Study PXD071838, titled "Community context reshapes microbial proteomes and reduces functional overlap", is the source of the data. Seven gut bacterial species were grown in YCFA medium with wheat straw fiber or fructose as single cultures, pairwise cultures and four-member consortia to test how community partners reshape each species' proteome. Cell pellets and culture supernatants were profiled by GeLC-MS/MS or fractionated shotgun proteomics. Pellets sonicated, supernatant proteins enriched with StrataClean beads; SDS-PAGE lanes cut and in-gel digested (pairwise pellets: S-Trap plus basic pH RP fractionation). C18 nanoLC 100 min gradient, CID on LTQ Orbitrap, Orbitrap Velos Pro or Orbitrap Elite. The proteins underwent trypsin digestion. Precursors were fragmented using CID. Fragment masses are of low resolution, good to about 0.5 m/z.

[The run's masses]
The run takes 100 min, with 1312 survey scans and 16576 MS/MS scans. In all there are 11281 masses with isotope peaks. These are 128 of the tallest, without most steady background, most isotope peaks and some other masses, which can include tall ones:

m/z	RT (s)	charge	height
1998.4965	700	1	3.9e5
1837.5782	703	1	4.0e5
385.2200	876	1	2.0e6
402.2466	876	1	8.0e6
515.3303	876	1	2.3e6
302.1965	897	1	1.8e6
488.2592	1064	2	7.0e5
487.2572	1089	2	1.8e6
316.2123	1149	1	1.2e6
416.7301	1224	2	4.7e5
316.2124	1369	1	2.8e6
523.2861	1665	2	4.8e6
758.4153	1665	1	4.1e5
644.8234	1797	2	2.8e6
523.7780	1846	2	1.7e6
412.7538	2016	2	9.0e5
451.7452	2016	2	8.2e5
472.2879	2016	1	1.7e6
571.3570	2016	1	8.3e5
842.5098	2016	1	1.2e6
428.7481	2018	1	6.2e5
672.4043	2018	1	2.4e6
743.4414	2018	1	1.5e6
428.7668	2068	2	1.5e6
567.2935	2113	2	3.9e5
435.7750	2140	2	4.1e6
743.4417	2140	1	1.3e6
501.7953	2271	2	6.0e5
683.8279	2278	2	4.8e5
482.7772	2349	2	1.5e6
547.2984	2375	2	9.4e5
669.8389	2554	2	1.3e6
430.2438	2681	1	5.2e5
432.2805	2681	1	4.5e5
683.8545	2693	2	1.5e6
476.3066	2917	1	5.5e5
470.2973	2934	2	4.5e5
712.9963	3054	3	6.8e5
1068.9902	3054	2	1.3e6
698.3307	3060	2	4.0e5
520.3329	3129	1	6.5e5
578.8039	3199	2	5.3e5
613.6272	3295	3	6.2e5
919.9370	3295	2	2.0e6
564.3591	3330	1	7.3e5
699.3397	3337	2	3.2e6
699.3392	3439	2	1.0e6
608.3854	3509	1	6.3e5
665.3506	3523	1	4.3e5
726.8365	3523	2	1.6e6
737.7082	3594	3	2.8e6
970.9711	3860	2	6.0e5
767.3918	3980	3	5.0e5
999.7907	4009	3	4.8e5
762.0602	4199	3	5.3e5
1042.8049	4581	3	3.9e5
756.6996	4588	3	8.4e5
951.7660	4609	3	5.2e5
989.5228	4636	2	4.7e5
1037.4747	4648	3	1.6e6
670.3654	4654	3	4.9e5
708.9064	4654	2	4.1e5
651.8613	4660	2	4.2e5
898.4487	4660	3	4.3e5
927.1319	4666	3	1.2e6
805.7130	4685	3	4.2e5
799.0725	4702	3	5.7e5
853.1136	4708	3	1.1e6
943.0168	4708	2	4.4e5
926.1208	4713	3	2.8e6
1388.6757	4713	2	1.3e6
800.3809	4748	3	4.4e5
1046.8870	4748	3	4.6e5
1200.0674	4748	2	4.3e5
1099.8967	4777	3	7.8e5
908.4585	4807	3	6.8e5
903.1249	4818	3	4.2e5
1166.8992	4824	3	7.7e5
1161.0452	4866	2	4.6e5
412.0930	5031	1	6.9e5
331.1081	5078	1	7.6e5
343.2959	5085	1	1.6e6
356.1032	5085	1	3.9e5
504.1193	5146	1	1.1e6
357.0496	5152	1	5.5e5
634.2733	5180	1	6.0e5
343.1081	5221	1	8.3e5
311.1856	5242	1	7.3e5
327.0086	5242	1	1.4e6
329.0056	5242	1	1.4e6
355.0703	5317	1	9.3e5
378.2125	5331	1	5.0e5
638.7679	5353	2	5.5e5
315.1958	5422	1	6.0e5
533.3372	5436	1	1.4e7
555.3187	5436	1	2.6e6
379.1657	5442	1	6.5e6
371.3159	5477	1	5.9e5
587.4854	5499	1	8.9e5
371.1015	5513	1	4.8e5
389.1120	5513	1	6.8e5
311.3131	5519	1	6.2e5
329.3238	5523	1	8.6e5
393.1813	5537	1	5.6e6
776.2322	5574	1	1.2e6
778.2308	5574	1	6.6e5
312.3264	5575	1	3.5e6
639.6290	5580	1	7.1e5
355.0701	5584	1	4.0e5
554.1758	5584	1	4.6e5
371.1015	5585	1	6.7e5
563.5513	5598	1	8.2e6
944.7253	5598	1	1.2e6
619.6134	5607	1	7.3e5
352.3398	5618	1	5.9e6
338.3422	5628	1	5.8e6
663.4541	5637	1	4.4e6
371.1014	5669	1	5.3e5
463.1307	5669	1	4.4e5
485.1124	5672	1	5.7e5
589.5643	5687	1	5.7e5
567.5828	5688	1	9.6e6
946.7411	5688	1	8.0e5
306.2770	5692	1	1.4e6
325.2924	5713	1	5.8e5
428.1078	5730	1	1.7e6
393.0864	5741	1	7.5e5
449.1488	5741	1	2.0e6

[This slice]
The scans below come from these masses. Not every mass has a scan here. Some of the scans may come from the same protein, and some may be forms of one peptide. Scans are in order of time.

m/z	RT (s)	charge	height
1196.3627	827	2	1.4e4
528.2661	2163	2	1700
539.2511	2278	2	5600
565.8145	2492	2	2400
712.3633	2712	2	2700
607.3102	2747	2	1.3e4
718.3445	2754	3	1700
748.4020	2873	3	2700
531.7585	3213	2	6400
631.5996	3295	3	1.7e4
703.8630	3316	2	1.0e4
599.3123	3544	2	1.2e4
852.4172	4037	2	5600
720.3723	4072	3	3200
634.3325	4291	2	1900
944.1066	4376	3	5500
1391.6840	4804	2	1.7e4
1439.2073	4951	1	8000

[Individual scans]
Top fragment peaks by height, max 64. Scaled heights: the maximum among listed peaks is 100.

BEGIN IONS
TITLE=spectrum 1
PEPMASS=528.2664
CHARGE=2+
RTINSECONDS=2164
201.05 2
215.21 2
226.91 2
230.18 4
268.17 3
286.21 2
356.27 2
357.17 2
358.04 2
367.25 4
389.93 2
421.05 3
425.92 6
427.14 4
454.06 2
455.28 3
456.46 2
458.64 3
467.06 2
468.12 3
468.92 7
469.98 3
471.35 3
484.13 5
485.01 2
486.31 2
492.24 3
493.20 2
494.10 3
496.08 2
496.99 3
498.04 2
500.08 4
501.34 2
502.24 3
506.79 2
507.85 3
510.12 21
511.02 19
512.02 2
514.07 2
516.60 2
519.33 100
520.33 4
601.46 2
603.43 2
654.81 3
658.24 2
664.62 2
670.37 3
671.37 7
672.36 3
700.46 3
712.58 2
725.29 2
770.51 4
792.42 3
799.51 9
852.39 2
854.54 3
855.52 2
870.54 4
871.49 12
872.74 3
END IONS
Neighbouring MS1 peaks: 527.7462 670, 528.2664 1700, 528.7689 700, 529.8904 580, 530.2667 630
Likeliest peptide: unknown

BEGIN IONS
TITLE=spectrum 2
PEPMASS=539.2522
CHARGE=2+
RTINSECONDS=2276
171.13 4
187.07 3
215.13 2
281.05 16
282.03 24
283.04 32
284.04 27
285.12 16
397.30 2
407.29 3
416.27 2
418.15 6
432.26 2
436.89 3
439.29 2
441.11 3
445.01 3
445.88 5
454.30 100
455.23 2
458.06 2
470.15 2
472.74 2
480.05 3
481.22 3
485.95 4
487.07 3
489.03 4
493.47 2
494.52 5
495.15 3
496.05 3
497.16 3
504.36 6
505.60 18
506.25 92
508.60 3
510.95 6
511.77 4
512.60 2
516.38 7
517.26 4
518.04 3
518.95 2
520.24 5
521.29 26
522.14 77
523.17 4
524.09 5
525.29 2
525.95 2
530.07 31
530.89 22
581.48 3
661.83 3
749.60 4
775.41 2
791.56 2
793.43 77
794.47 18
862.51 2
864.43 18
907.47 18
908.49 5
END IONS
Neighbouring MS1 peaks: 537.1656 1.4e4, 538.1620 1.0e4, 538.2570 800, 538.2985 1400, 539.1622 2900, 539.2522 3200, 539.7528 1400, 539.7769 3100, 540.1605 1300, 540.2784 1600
Likeliest peptide: GINPDSFDGR 50%
Ions assigned: b2 171.13 | y2-NH3 215.13 | y8++ 454.30 | parent-H2O++ 530.07 | y5 581.48 | y7-H2O 775.41 | y7 793.43 | y7 isotope 794.47 | y8 907.47 | y8 isotope 908.49

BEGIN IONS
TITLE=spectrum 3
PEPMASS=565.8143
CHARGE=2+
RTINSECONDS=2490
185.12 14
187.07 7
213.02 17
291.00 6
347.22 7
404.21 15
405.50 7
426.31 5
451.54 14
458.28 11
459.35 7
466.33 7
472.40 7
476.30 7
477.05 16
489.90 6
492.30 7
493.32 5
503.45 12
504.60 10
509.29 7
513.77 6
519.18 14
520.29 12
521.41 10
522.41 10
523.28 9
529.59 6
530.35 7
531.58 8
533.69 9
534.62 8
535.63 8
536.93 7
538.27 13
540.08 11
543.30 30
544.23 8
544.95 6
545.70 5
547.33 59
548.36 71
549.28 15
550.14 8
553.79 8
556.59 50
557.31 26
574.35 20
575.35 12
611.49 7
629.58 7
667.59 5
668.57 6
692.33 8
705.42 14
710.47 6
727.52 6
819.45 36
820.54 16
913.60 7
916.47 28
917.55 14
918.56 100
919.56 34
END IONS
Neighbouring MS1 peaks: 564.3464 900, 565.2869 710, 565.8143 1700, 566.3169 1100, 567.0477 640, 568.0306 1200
Likeliest peptide: IVVNMAVGEAK 99%
Ions assigned: a2 185.12 | y3 347.22 | y4 404.21 | b4 426.31 | y5 503.45 | y10++ 509.29 | parent-H2O++ 556.59 | y6 574.35 | b6-NH3 611.49 | y7 705.42 | b7-NH3 710.47 | b7 727.52 | y8 819.45 | y8 isotope 820.54 | b9 913.60 | y9 918.56 | y9 isotope 919.56

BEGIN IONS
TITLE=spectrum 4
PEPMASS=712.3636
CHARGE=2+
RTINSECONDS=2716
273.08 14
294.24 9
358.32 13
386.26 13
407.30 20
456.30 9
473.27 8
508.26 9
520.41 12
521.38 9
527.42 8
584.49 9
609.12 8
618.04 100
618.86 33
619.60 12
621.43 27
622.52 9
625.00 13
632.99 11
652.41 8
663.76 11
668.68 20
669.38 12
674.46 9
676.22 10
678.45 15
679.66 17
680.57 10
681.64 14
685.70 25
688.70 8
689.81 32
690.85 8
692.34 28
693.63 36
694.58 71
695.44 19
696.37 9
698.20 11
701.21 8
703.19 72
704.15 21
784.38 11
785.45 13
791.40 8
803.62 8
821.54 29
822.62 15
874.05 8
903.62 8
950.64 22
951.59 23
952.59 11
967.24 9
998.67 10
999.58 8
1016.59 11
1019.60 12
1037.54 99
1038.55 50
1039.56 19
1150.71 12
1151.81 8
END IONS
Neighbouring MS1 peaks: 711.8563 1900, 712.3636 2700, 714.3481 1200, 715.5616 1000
Likeliest peptide: TGNISEEATLLM(ox)K picked at isotope +1 99%
Ions assigned: b3 273.08 | y2 294.24 | a4 358.32 | b4 386.26 | y3 407.30 | b5-NH3 456.30 | b5 473.27 | y4 520.41 | y5 621.43 | y5 isotope 622.52 | y11++ 632.99 | y12-H2O++ 652.41 | y6-H2O 674.46 | y6 692.34 | parent-H2O++ 703.19 | b8-H2O 784.38 | b8-NH3 785.45 | y7 821.54 | y7 isotope 822.62 | b9 903.62 | y8 950.64 | b10 1016.59 | y9-H2O 1019.60 | y9 1037.54 | y9 isotope 1038.55 | y10 1150.71 | y10 isotope 1151.81

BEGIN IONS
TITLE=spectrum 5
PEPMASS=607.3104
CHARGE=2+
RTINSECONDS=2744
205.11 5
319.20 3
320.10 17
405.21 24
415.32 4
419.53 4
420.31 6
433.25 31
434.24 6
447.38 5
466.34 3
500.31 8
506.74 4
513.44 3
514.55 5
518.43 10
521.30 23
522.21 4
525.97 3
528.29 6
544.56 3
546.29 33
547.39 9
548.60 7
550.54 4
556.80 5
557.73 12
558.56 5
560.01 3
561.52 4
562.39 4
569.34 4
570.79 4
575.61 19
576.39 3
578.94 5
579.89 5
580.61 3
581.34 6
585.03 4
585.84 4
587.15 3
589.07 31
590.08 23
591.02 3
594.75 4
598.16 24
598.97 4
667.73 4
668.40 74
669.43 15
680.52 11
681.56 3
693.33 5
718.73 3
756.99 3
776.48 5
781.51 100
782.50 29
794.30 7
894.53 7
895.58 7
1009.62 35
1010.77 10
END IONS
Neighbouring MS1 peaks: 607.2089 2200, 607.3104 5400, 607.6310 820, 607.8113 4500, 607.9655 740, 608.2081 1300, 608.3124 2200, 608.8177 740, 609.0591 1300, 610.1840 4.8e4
Likeliest peptide: GM(ox)DIIFTTTAK 99%
Ions assigned: b2 205.11 | y3 319.20 | b3 320.10 | a4 405.21 | b4-H2O 415.32 | y4 420.31 | b4 433.25 | b4 isotope 434.24 | y5 521.30 | y5 isotope 522.21 | b5-H2O 528.29 | b5 546.29 | b5 isotope 547.39 | parent-H2O++ 598.16 | y6 668.40 | y6 isotope 669.43 | b6 693.33 | b7-H2O 776.48 | y7 781.51 | y7 isotope 782.50 | y8 894.53 | b8 895.58 | y9 1009.62 | y9 isotope 1010.77

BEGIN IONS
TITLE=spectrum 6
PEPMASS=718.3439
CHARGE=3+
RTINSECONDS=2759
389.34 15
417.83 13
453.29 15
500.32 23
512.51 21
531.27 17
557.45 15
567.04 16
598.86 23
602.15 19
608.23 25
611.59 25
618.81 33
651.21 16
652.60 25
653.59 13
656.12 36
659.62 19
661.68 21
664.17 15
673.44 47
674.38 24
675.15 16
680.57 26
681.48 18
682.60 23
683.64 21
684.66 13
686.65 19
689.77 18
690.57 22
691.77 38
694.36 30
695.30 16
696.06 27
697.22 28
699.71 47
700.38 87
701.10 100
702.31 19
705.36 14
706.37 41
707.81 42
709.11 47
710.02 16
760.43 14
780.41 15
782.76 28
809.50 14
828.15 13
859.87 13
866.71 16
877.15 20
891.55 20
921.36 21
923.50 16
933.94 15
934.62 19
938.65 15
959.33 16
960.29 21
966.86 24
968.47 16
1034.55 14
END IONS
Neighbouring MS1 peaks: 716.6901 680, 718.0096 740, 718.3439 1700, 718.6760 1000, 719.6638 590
Likeliest peptide: unidentified

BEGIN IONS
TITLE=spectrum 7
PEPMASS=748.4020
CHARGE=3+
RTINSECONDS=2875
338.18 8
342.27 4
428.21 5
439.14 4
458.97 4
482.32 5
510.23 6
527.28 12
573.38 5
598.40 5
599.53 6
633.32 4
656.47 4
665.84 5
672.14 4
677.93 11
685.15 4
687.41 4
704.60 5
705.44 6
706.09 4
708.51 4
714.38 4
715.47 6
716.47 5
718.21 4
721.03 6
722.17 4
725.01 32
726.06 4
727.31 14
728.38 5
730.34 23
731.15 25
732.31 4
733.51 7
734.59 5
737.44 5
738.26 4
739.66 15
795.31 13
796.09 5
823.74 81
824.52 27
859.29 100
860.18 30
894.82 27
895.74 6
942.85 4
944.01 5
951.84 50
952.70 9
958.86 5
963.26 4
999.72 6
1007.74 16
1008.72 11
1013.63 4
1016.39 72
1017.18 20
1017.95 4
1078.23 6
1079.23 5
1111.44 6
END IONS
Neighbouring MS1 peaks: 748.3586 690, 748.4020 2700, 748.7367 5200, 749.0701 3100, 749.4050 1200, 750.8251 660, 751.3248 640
Likeliest peptide: VLENAAGDM(ox)EIITGQKPVLTK 90%
Ions assigned: b3 342.27 | b5-NH3 510.23 | b5 527.28 | b6 598.40 | y11++ 599.53 | y19+++ 677.93 | y13++ 737.44 | y14++ 795.31 | y15++ 823.74 | y16++ 859.29 | y17++ 894.82 | y18++ 951.84 | y19++ 1016.39

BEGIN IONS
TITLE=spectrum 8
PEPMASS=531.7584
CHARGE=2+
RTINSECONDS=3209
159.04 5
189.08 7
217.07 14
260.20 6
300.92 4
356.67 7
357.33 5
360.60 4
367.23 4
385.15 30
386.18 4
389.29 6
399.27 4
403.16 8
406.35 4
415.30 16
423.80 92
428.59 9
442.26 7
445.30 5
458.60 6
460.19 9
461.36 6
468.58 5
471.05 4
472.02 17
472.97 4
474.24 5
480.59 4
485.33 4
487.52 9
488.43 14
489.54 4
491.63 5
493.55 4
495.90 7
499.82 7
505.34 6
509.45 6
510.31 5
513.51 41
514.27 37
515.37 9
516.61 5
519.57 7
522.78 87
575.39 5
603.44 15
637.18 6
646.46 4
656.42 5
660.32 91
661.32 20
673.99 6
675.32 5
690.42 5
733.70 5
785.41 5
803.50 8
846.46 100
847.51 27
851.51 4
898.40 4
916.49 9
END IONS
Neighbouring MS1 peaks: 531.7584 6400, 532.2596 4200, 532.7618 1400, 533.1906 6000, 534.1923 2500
Likeliest peptide: DTWGDVELK 99%
Ions assigned: Imm-W 159.04 | a2 189.08 | b2 217.07 | y2 260.20 | b3-H2O 385.15 | b3-H2O isotope 386.18 | y3 389.29 | b3 403.16 | y7++ 423.80 | b4-H2O 442.26 | b4 460.19 | y4 488.43 | y4 isotope 489.54 | parent-H2O++ 522.78 | b5 575.39 | y5 603.44 | b6-H2O 656.42 | y6 660.32 | y6 isotope 661.32 | b7-H2O 785.41 | b7 803.50 | y7 846.46 | y7 isotope 847.51 | b8-H2O 898.40 | b8 916.49

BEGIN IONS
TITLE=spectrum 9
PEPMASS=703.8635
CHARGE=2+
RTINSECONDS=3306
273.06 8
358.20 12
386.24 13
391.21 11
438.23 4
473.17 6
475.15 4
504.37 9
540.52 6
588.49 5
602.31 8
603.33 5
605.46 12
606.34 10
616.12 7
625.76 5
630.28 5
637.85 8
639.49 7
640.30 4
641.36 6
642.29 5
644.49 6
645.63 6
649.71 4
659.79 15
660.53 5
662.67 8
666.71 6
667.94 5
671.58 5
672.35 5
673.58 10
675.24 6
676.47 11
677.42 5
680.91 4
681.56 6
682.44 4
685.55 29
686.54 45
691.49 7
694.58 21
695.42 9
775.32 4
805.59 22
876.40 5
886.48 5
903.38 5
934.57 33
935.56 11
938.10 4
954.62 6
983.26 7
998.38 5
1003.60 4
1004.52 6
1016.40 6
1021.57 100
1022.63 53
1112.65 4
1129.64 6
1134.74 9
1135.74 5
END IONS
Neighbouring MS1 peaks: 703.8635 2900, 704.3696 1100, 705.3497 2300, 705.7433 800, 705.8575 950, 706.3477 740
Likeliest peptide: TGNISEEATLLMK 99%
Ions assigned: b3 273.06 | a4 358.20 | b4 386.24 | y3 391.21 | y4 504.37 | b6 602.31 | y5 605.46 | y6 676.47 | y6 isotope 677.42 | y7 805.59 | b9-NH3 886.48 | b9 903.38 | y8 934.57 | y8 isotope 935.56 | y9-H2O 1003.60 | y9-NH3 1004.52 | y9 1021.57 | y9 isotope 1022.63 | b11-NH3 1112.65 | b11 1129.64 | y10 1134.74 | y10 isotope 1135.74

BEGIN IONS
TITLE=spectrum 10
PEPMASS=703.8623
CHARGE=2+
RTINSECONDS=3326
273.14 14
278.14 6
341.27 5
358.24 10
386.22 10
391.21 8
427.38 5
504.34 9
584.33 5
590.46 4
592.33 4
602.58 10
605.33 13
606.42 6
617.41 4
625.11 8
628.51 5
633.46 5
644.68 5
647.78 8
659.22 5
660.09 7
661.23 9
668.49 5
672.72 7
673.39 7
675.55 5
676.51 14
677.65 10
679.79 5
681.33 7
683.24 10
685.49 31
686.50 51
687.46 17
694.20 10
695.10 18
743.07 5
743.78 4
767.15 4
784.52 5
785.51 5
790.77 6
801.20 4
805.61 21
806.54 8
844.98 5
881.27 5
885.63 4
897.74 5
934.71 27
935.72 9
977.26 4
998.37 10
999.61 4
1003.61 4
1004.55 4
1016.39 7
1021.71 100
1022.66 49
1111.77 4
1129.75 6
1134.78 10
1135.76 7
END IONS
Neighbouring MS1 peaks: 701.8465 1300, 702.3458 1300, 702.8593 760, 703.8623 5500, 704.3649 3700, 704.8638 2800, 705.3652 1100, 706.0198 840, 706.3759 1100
The same precursor as scan 9 and at about the same time. Recurring here: that scan's y3, y4, y5, y6, y7, y8, y9 and y10.
Likeliest peptide: TGNISEEATLLMK 99%
Ions assigned: b3 273.14 | y2 278.14 | a4 358.24 | b4 386.22 | y3 391.21 | y4 504.34 | b6-H2O 584.33 | b6 602.58 | y5 605.33 | y5 isotope 606.42 | y11++ 625.11 | y6 676.51 | parent-H2O++ 695.10 | b8-H2O 784.52 | y7 805.61 | y7 isotope 806.54 | b9-H2O 885.63 | y8 934.71 | y8 isotope 935.72 | y9-H2O 1003.61 | y9 1021.71 | y9 isotope 1022.66 | b11-H2O 1111.77 | b11 1129.75 | y10 1134.78 | y10 isotope 1135.76

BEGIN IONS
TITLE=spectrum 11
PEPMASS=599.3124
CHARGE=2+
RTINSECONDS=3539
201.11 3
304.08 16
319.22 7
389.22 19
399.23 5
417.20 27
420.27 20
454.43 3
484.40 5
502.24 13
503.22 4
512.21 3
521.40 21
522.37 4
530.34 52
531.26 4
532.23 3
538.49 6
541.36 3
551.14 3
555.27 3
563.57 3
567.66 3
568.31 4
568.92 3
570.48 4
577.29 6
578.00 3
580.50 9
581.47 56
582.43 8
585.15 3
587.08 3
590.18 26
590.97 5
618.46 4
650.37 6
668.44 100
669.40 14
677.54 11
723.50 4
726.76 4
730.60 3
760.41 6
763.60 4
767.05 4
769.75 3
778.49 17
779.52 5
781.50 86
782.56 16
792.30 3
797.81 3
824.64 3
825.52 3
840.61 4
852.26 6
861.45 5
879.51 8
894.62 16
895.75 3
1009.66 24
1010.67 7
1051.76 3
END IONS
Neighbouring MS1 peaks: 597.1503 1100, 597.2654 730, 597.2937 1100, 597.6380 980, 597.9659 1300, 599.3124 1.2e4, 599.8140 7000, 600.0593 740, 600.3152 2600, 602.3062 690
Against scan 5, the neutral mass is about 16.00 Da lighter. The peaks in common include that scan's y3, y4, y5, y6, y7, y8 and y9. Shifted by that mass: that scan's b3 to 304.08, b4 to 417.20, b5 to 530.34, b6 to 677.54, b8 to 879.51.
Likeliest peptide: GMDIIFTTTAK 99%
Ions assigned: b3 304.08 | y3 319.22 | a4 389.22 | b4-H2O 399.23 | b4 417.20 | y4 420.27 | y5 521.40 | y5 isotope 522.37 | b5 530.34 | b5 isotope 531.26 | parent-H2O++ 590.18 | y6-H2O 650.37 | y6 668.44 | y6 isotope 669.40 | b6 677.54 | b7-H2O 760.41 | y7-H2O 763.60 | b7 778.49 | b7 isotope 779.52 | y7 781.50 | y7 isotope 782.56 | b8-H2O 861.45 | b8 879.51 | y8 894.62 | y8 isotope 895.75 | y9 1009.66 | y9 isotope 1010.67

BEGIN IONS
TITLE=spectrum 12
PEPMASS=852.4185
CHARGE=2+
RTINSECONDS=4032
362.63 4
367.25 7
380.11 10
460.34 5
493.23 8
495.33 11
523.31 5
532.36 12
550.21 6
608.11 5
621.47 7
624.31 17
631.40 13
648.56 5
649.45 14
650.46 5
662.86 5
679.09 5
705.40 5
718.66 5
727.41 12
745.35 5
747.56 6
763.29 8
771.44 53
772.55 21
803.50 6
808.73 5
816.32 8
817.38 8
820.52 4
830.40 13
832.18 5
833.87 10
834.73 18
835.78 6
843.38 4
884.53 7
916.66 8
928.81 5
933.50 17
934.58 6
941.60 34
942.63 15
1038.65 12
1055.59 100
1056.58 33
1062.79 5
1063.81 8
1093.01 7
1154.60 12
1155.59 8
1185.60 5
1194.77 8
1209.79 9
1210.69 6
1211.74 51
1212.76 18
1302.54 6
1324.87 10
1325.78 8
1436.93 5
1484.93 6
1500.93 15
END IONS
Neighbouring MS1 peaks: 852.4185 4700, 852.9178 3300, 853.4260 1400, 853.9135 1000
Likeliest peptide: SYELGVNGIFEQYGK 99%
Ions assigned: y3 367.25 | b3 380.11 | b4 493.23 | y4 495.33 | b5-H2O 532.36 | b5 550.21 | a6 621.47 | y5 624.31 | b6-H2O 631.40 | b6 649.45 | b6 isotope 650.46 | y12++ 662.86 | y13++ 727.41 | b7-H2O 745.35 | b7 763.29 | y6 771.44 | y6 isotope 772.55 | b8-NH3 803.50 | b8 820.52 | y7 884.53 | b9-NH3 916.66 | b9 933.50 | b9 isotope 934.58 | y8 941.60 | y8 isotope 942.63 | y9-NH3 1038.65 | y9 1055.59 | y9 isotope 1056.58 | b10-H2O 1062.79 | y10 1154.60 | y10 isotope 1155.59 | y11-NH3 1194.77 | b11 1209.79 | b11 isotope 1210.69 | y11 1211.74 | y11 isotope 1212.76 | y12 1324.87 | y12 isotope 1325.78 | b13 1500.93

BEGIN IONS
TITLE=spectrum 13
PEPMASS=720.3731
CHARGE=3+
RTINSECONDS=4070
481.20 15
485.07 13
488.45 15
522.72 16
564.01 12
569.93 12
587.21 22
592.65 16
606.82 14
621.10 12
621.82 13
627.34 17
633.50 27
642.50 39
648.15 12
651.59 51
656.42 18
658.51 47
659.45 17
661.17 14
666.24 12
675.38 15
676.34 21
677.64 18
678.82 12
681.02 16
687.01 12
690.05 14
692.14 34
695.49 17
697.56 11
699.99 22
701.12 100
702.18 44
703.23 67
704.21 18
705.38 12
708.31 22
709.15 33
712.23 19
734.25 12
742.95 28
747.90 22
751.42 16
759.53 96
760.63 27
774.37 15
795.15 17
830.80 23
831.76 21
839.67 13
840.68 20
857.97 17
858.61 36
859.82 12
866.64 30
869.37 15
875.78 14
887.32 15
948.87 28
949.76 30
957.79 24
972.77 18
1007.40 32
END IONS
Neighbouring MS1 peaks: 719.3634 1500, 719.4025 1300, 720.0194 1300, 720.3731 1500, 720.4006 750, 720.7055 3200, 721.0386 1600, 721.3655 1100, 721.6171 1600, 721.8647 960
Likeliest peptide: DFFANDKYATQVTGIEIVK 99%
Ions assigned: b4 481.20 | y4 488.45 | b11-H2O++ 642.50 | b11++ 651.59 | y6 658.51 | y6 isotope 659.45 | b12++ 701.12 | b13++ 751.42 | y7 759.53 | y7 isotope 760.63 | y8 858.61 | y16++ 875.78 | b17++ 957.79 | b18++ 1007.40

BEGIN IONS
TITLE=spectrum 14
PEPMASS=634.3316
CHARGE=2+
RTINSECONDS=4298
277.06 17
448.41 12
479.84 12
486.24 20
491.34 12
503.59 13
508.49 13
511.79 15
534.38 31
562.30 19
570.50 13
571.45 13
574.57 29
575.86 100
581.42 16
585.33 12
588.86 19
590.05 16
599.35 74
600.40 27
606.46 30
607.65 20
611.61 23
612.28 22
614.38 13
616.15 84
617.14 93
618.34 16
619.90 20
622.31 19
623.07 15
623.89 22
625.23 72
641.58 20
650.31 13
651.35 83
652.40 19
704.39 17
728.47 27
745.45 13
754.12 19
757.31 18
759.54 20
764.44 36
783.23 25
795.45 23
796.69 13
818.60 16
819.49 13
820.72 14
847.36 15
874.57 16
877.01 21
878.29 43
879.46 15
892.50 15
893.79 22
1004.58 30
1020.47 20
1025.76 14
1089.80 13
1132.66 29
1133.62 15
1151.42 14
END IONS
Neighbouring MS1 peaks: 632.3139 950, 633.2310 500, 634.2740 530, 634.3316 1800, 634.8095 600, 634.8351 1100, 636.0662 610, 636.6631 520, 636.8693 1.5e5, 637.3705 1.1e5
Likeliest peptide: EFLNIKFEEV 99%
Ions assigned: b2 277.06 | b4-H2O 486.24 | b9++ 575.86 | b5-H2O 599.35 | b5-H2O isotope 600.40 | b5 617.14 | b5 isotope 618.34 | parent-H2O++ 625.23 | y5 651.35 | y5 isotope 652.40 | b6 745.45 | y6 764.44 | y7 878.29 | y7 isotope 879.46 | b7 892.50

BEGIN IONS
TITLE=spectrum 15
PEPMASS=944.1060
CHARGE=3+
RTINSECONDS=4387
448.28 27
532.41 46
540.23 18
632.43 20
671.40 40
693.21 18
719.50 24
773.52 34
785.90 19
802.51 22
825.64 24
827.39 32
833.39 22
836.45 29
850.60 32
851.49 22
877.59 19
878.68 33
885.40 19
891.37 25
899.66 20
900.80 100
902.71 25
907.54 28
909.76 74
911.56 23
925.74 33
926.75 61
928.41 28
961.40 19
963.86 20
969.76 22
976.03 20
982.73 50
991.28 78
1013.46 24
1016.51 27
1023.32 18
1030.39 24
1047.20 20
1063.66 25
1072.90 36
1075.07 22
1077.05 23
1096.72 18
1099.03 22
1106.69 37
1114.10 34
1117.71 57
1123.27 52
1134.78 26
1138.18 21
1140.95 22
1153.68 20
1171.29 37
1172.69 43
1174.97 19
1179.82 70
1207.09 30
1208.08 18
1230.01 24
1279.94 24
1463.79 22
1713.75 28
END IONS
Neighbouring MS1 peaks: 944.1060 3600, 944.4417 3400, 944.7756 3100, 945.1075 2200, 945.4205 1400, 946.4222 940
Likeliest peptide: GSQEALTYYFTDSSYSQELQINTGK 99%
Ions assigned: y5 532.41 | y7 773.52 | b8-NH3 833.39 | b8 850.60 | b8 isotope 851.49 | b16++ or y16-H2O++ 900.80 | y8 902.71 | y16++ 909.76 | y17++ 991.28 | b9 1013.46 | y18-H2O++ 1063.66 | y18++ 1072.90 | b19-H2O++ 1077.05 | y10 1117.71 | y19++ 1123.27 | y20++ 1179.82 | y22++ 1279.94 | b13 1463.79 | b15 1713.75

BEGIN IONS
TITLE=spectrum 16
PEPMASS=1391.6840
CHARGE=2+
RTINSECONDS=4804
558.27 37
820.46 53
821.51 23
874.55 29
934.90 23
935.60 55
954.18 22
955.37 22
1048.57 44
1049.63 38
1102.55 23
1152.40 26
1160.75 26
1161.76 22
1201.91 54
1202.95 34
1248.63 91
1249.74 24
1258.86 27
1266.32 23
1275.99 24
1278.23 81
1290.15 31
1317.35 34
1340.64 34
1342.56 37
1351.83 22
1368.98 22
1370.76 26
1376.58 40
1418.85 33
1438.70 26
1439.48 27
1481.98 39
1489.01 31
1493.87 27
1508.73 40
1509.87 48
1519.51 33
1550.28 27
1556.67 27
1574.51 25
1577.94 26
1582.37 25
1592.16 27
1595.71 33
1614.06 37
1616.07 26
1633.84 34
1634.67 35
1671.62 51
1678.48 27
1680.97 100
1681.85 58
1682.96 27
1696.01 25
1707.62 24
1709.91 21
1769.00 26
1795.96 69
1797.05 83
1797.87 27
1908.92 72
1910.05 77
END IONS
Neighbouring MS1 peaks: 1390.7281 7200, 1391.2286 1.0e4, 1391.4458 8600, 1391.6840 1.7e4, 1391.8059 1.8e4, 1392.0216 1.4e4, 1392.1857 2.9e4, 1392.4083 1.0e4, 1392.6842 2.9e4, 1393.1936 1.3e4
Likeliest peptide: GGNPNSYAILDGDIFSILDFDGNVIR 90%
Ions assigned: y5 558.27 | y7 820.46 | y7 isotope 821.51 | b9 874.55 | y8 935.60 | y9 1048.57 | b11 1102.55 | y11 1248.63 | y11 isotope 1249.74 | b14-NH3 1370.76 | y13 1508.73 | y15 1680.97 | y15 isotope 1681.85 | y16 1795.96 | y16 isotope 1797.05 | y17 1908.92 | y17 isotope 1910.05

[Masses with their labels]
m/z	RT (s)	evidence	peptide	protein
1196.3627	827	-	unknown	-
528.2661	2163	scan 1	unknown	-
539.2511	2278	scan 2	GINPDSFDGR (uncertain)	rplE, if the peptide is right
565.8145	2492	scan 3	IVVNMAVGEAK	rplE
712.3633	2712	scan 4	TGNISEEATLLM(ox)K picked at isotope +1	Ribosomal processing cysteine protease Prp (A0A1M5ZGL0)
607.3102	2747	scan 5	GM(ox)DIIFTTTAK	rplE
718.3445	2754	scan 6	unknown	-
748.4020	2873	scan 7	VLENAAGDM(ox)EIITGQKPVLTK	rplE
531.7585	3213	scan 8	DTWGDVELK	DUF3048 domain-containing protein (A0A1M5X2G3)
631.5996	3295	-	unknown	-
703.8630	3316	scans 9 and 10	TGNISEEATLLMK	Ribosomal processing cysteine protease Prp (A0A1M5ZGL0)
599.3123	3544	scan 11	GMDIIFTTTAK	rplE
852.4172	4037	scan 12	SYELGVNGIFEQYGK	Ribosomal processing cysteine protease Prp (A0A1M5ZGL0)
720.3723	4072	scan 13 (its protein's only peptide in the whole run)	DFFANDKYATQVTGIEIVK	Acyl-CoA thioesterase (A0A1M5ZJQ7) (rests on one peptide)
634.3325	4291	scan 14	EFLNIKFEEV	Ribosomal processing cysteine protease Prp (A0A1M5ZGL0)
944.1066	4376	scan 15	GSQEALTYYFTDSSYSQELQINTGK	DUF3048 domain-containing protein (A0A1M5X2G3)
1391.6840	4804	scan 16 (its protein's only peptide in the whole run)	GGNPNSYAILDGDIFSILDFDGNVIR	Calcineurin-like phosphoesterase domain-containing protein (A0A1M6ECK9) (rests on one peptide)
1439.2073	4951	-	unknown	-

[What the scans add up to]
- Scans 3, 5, 7 and 11: 3 peptides of Large ribosomal subunit protein uL5 (rplE, A0A1M5ZT11, Butyrivibrio fibrisolvens). These scans cover residues 34-44, 49-69 and 151-161 of its 179 residues. Scan 2 may belong here too.
- Scans 4, 9, 10, 12 and 14: 3 peptides of Ribosomal processing cysteine protease Prp (SAMN02745229_02270, A0A1M5ZGL0, Butyrivibrio fibrisolvens). These scans cover residues 75-112 of its 112 residues.
- Scans 8 and 15: 2 peptides of DUF3048 domain-containing protein (SAMN02745229_01244, A0A1M5X2G3, Butyrivibrio fibrisolvens). These scans cover residues 346-370 and 379-387 of its 387 residues.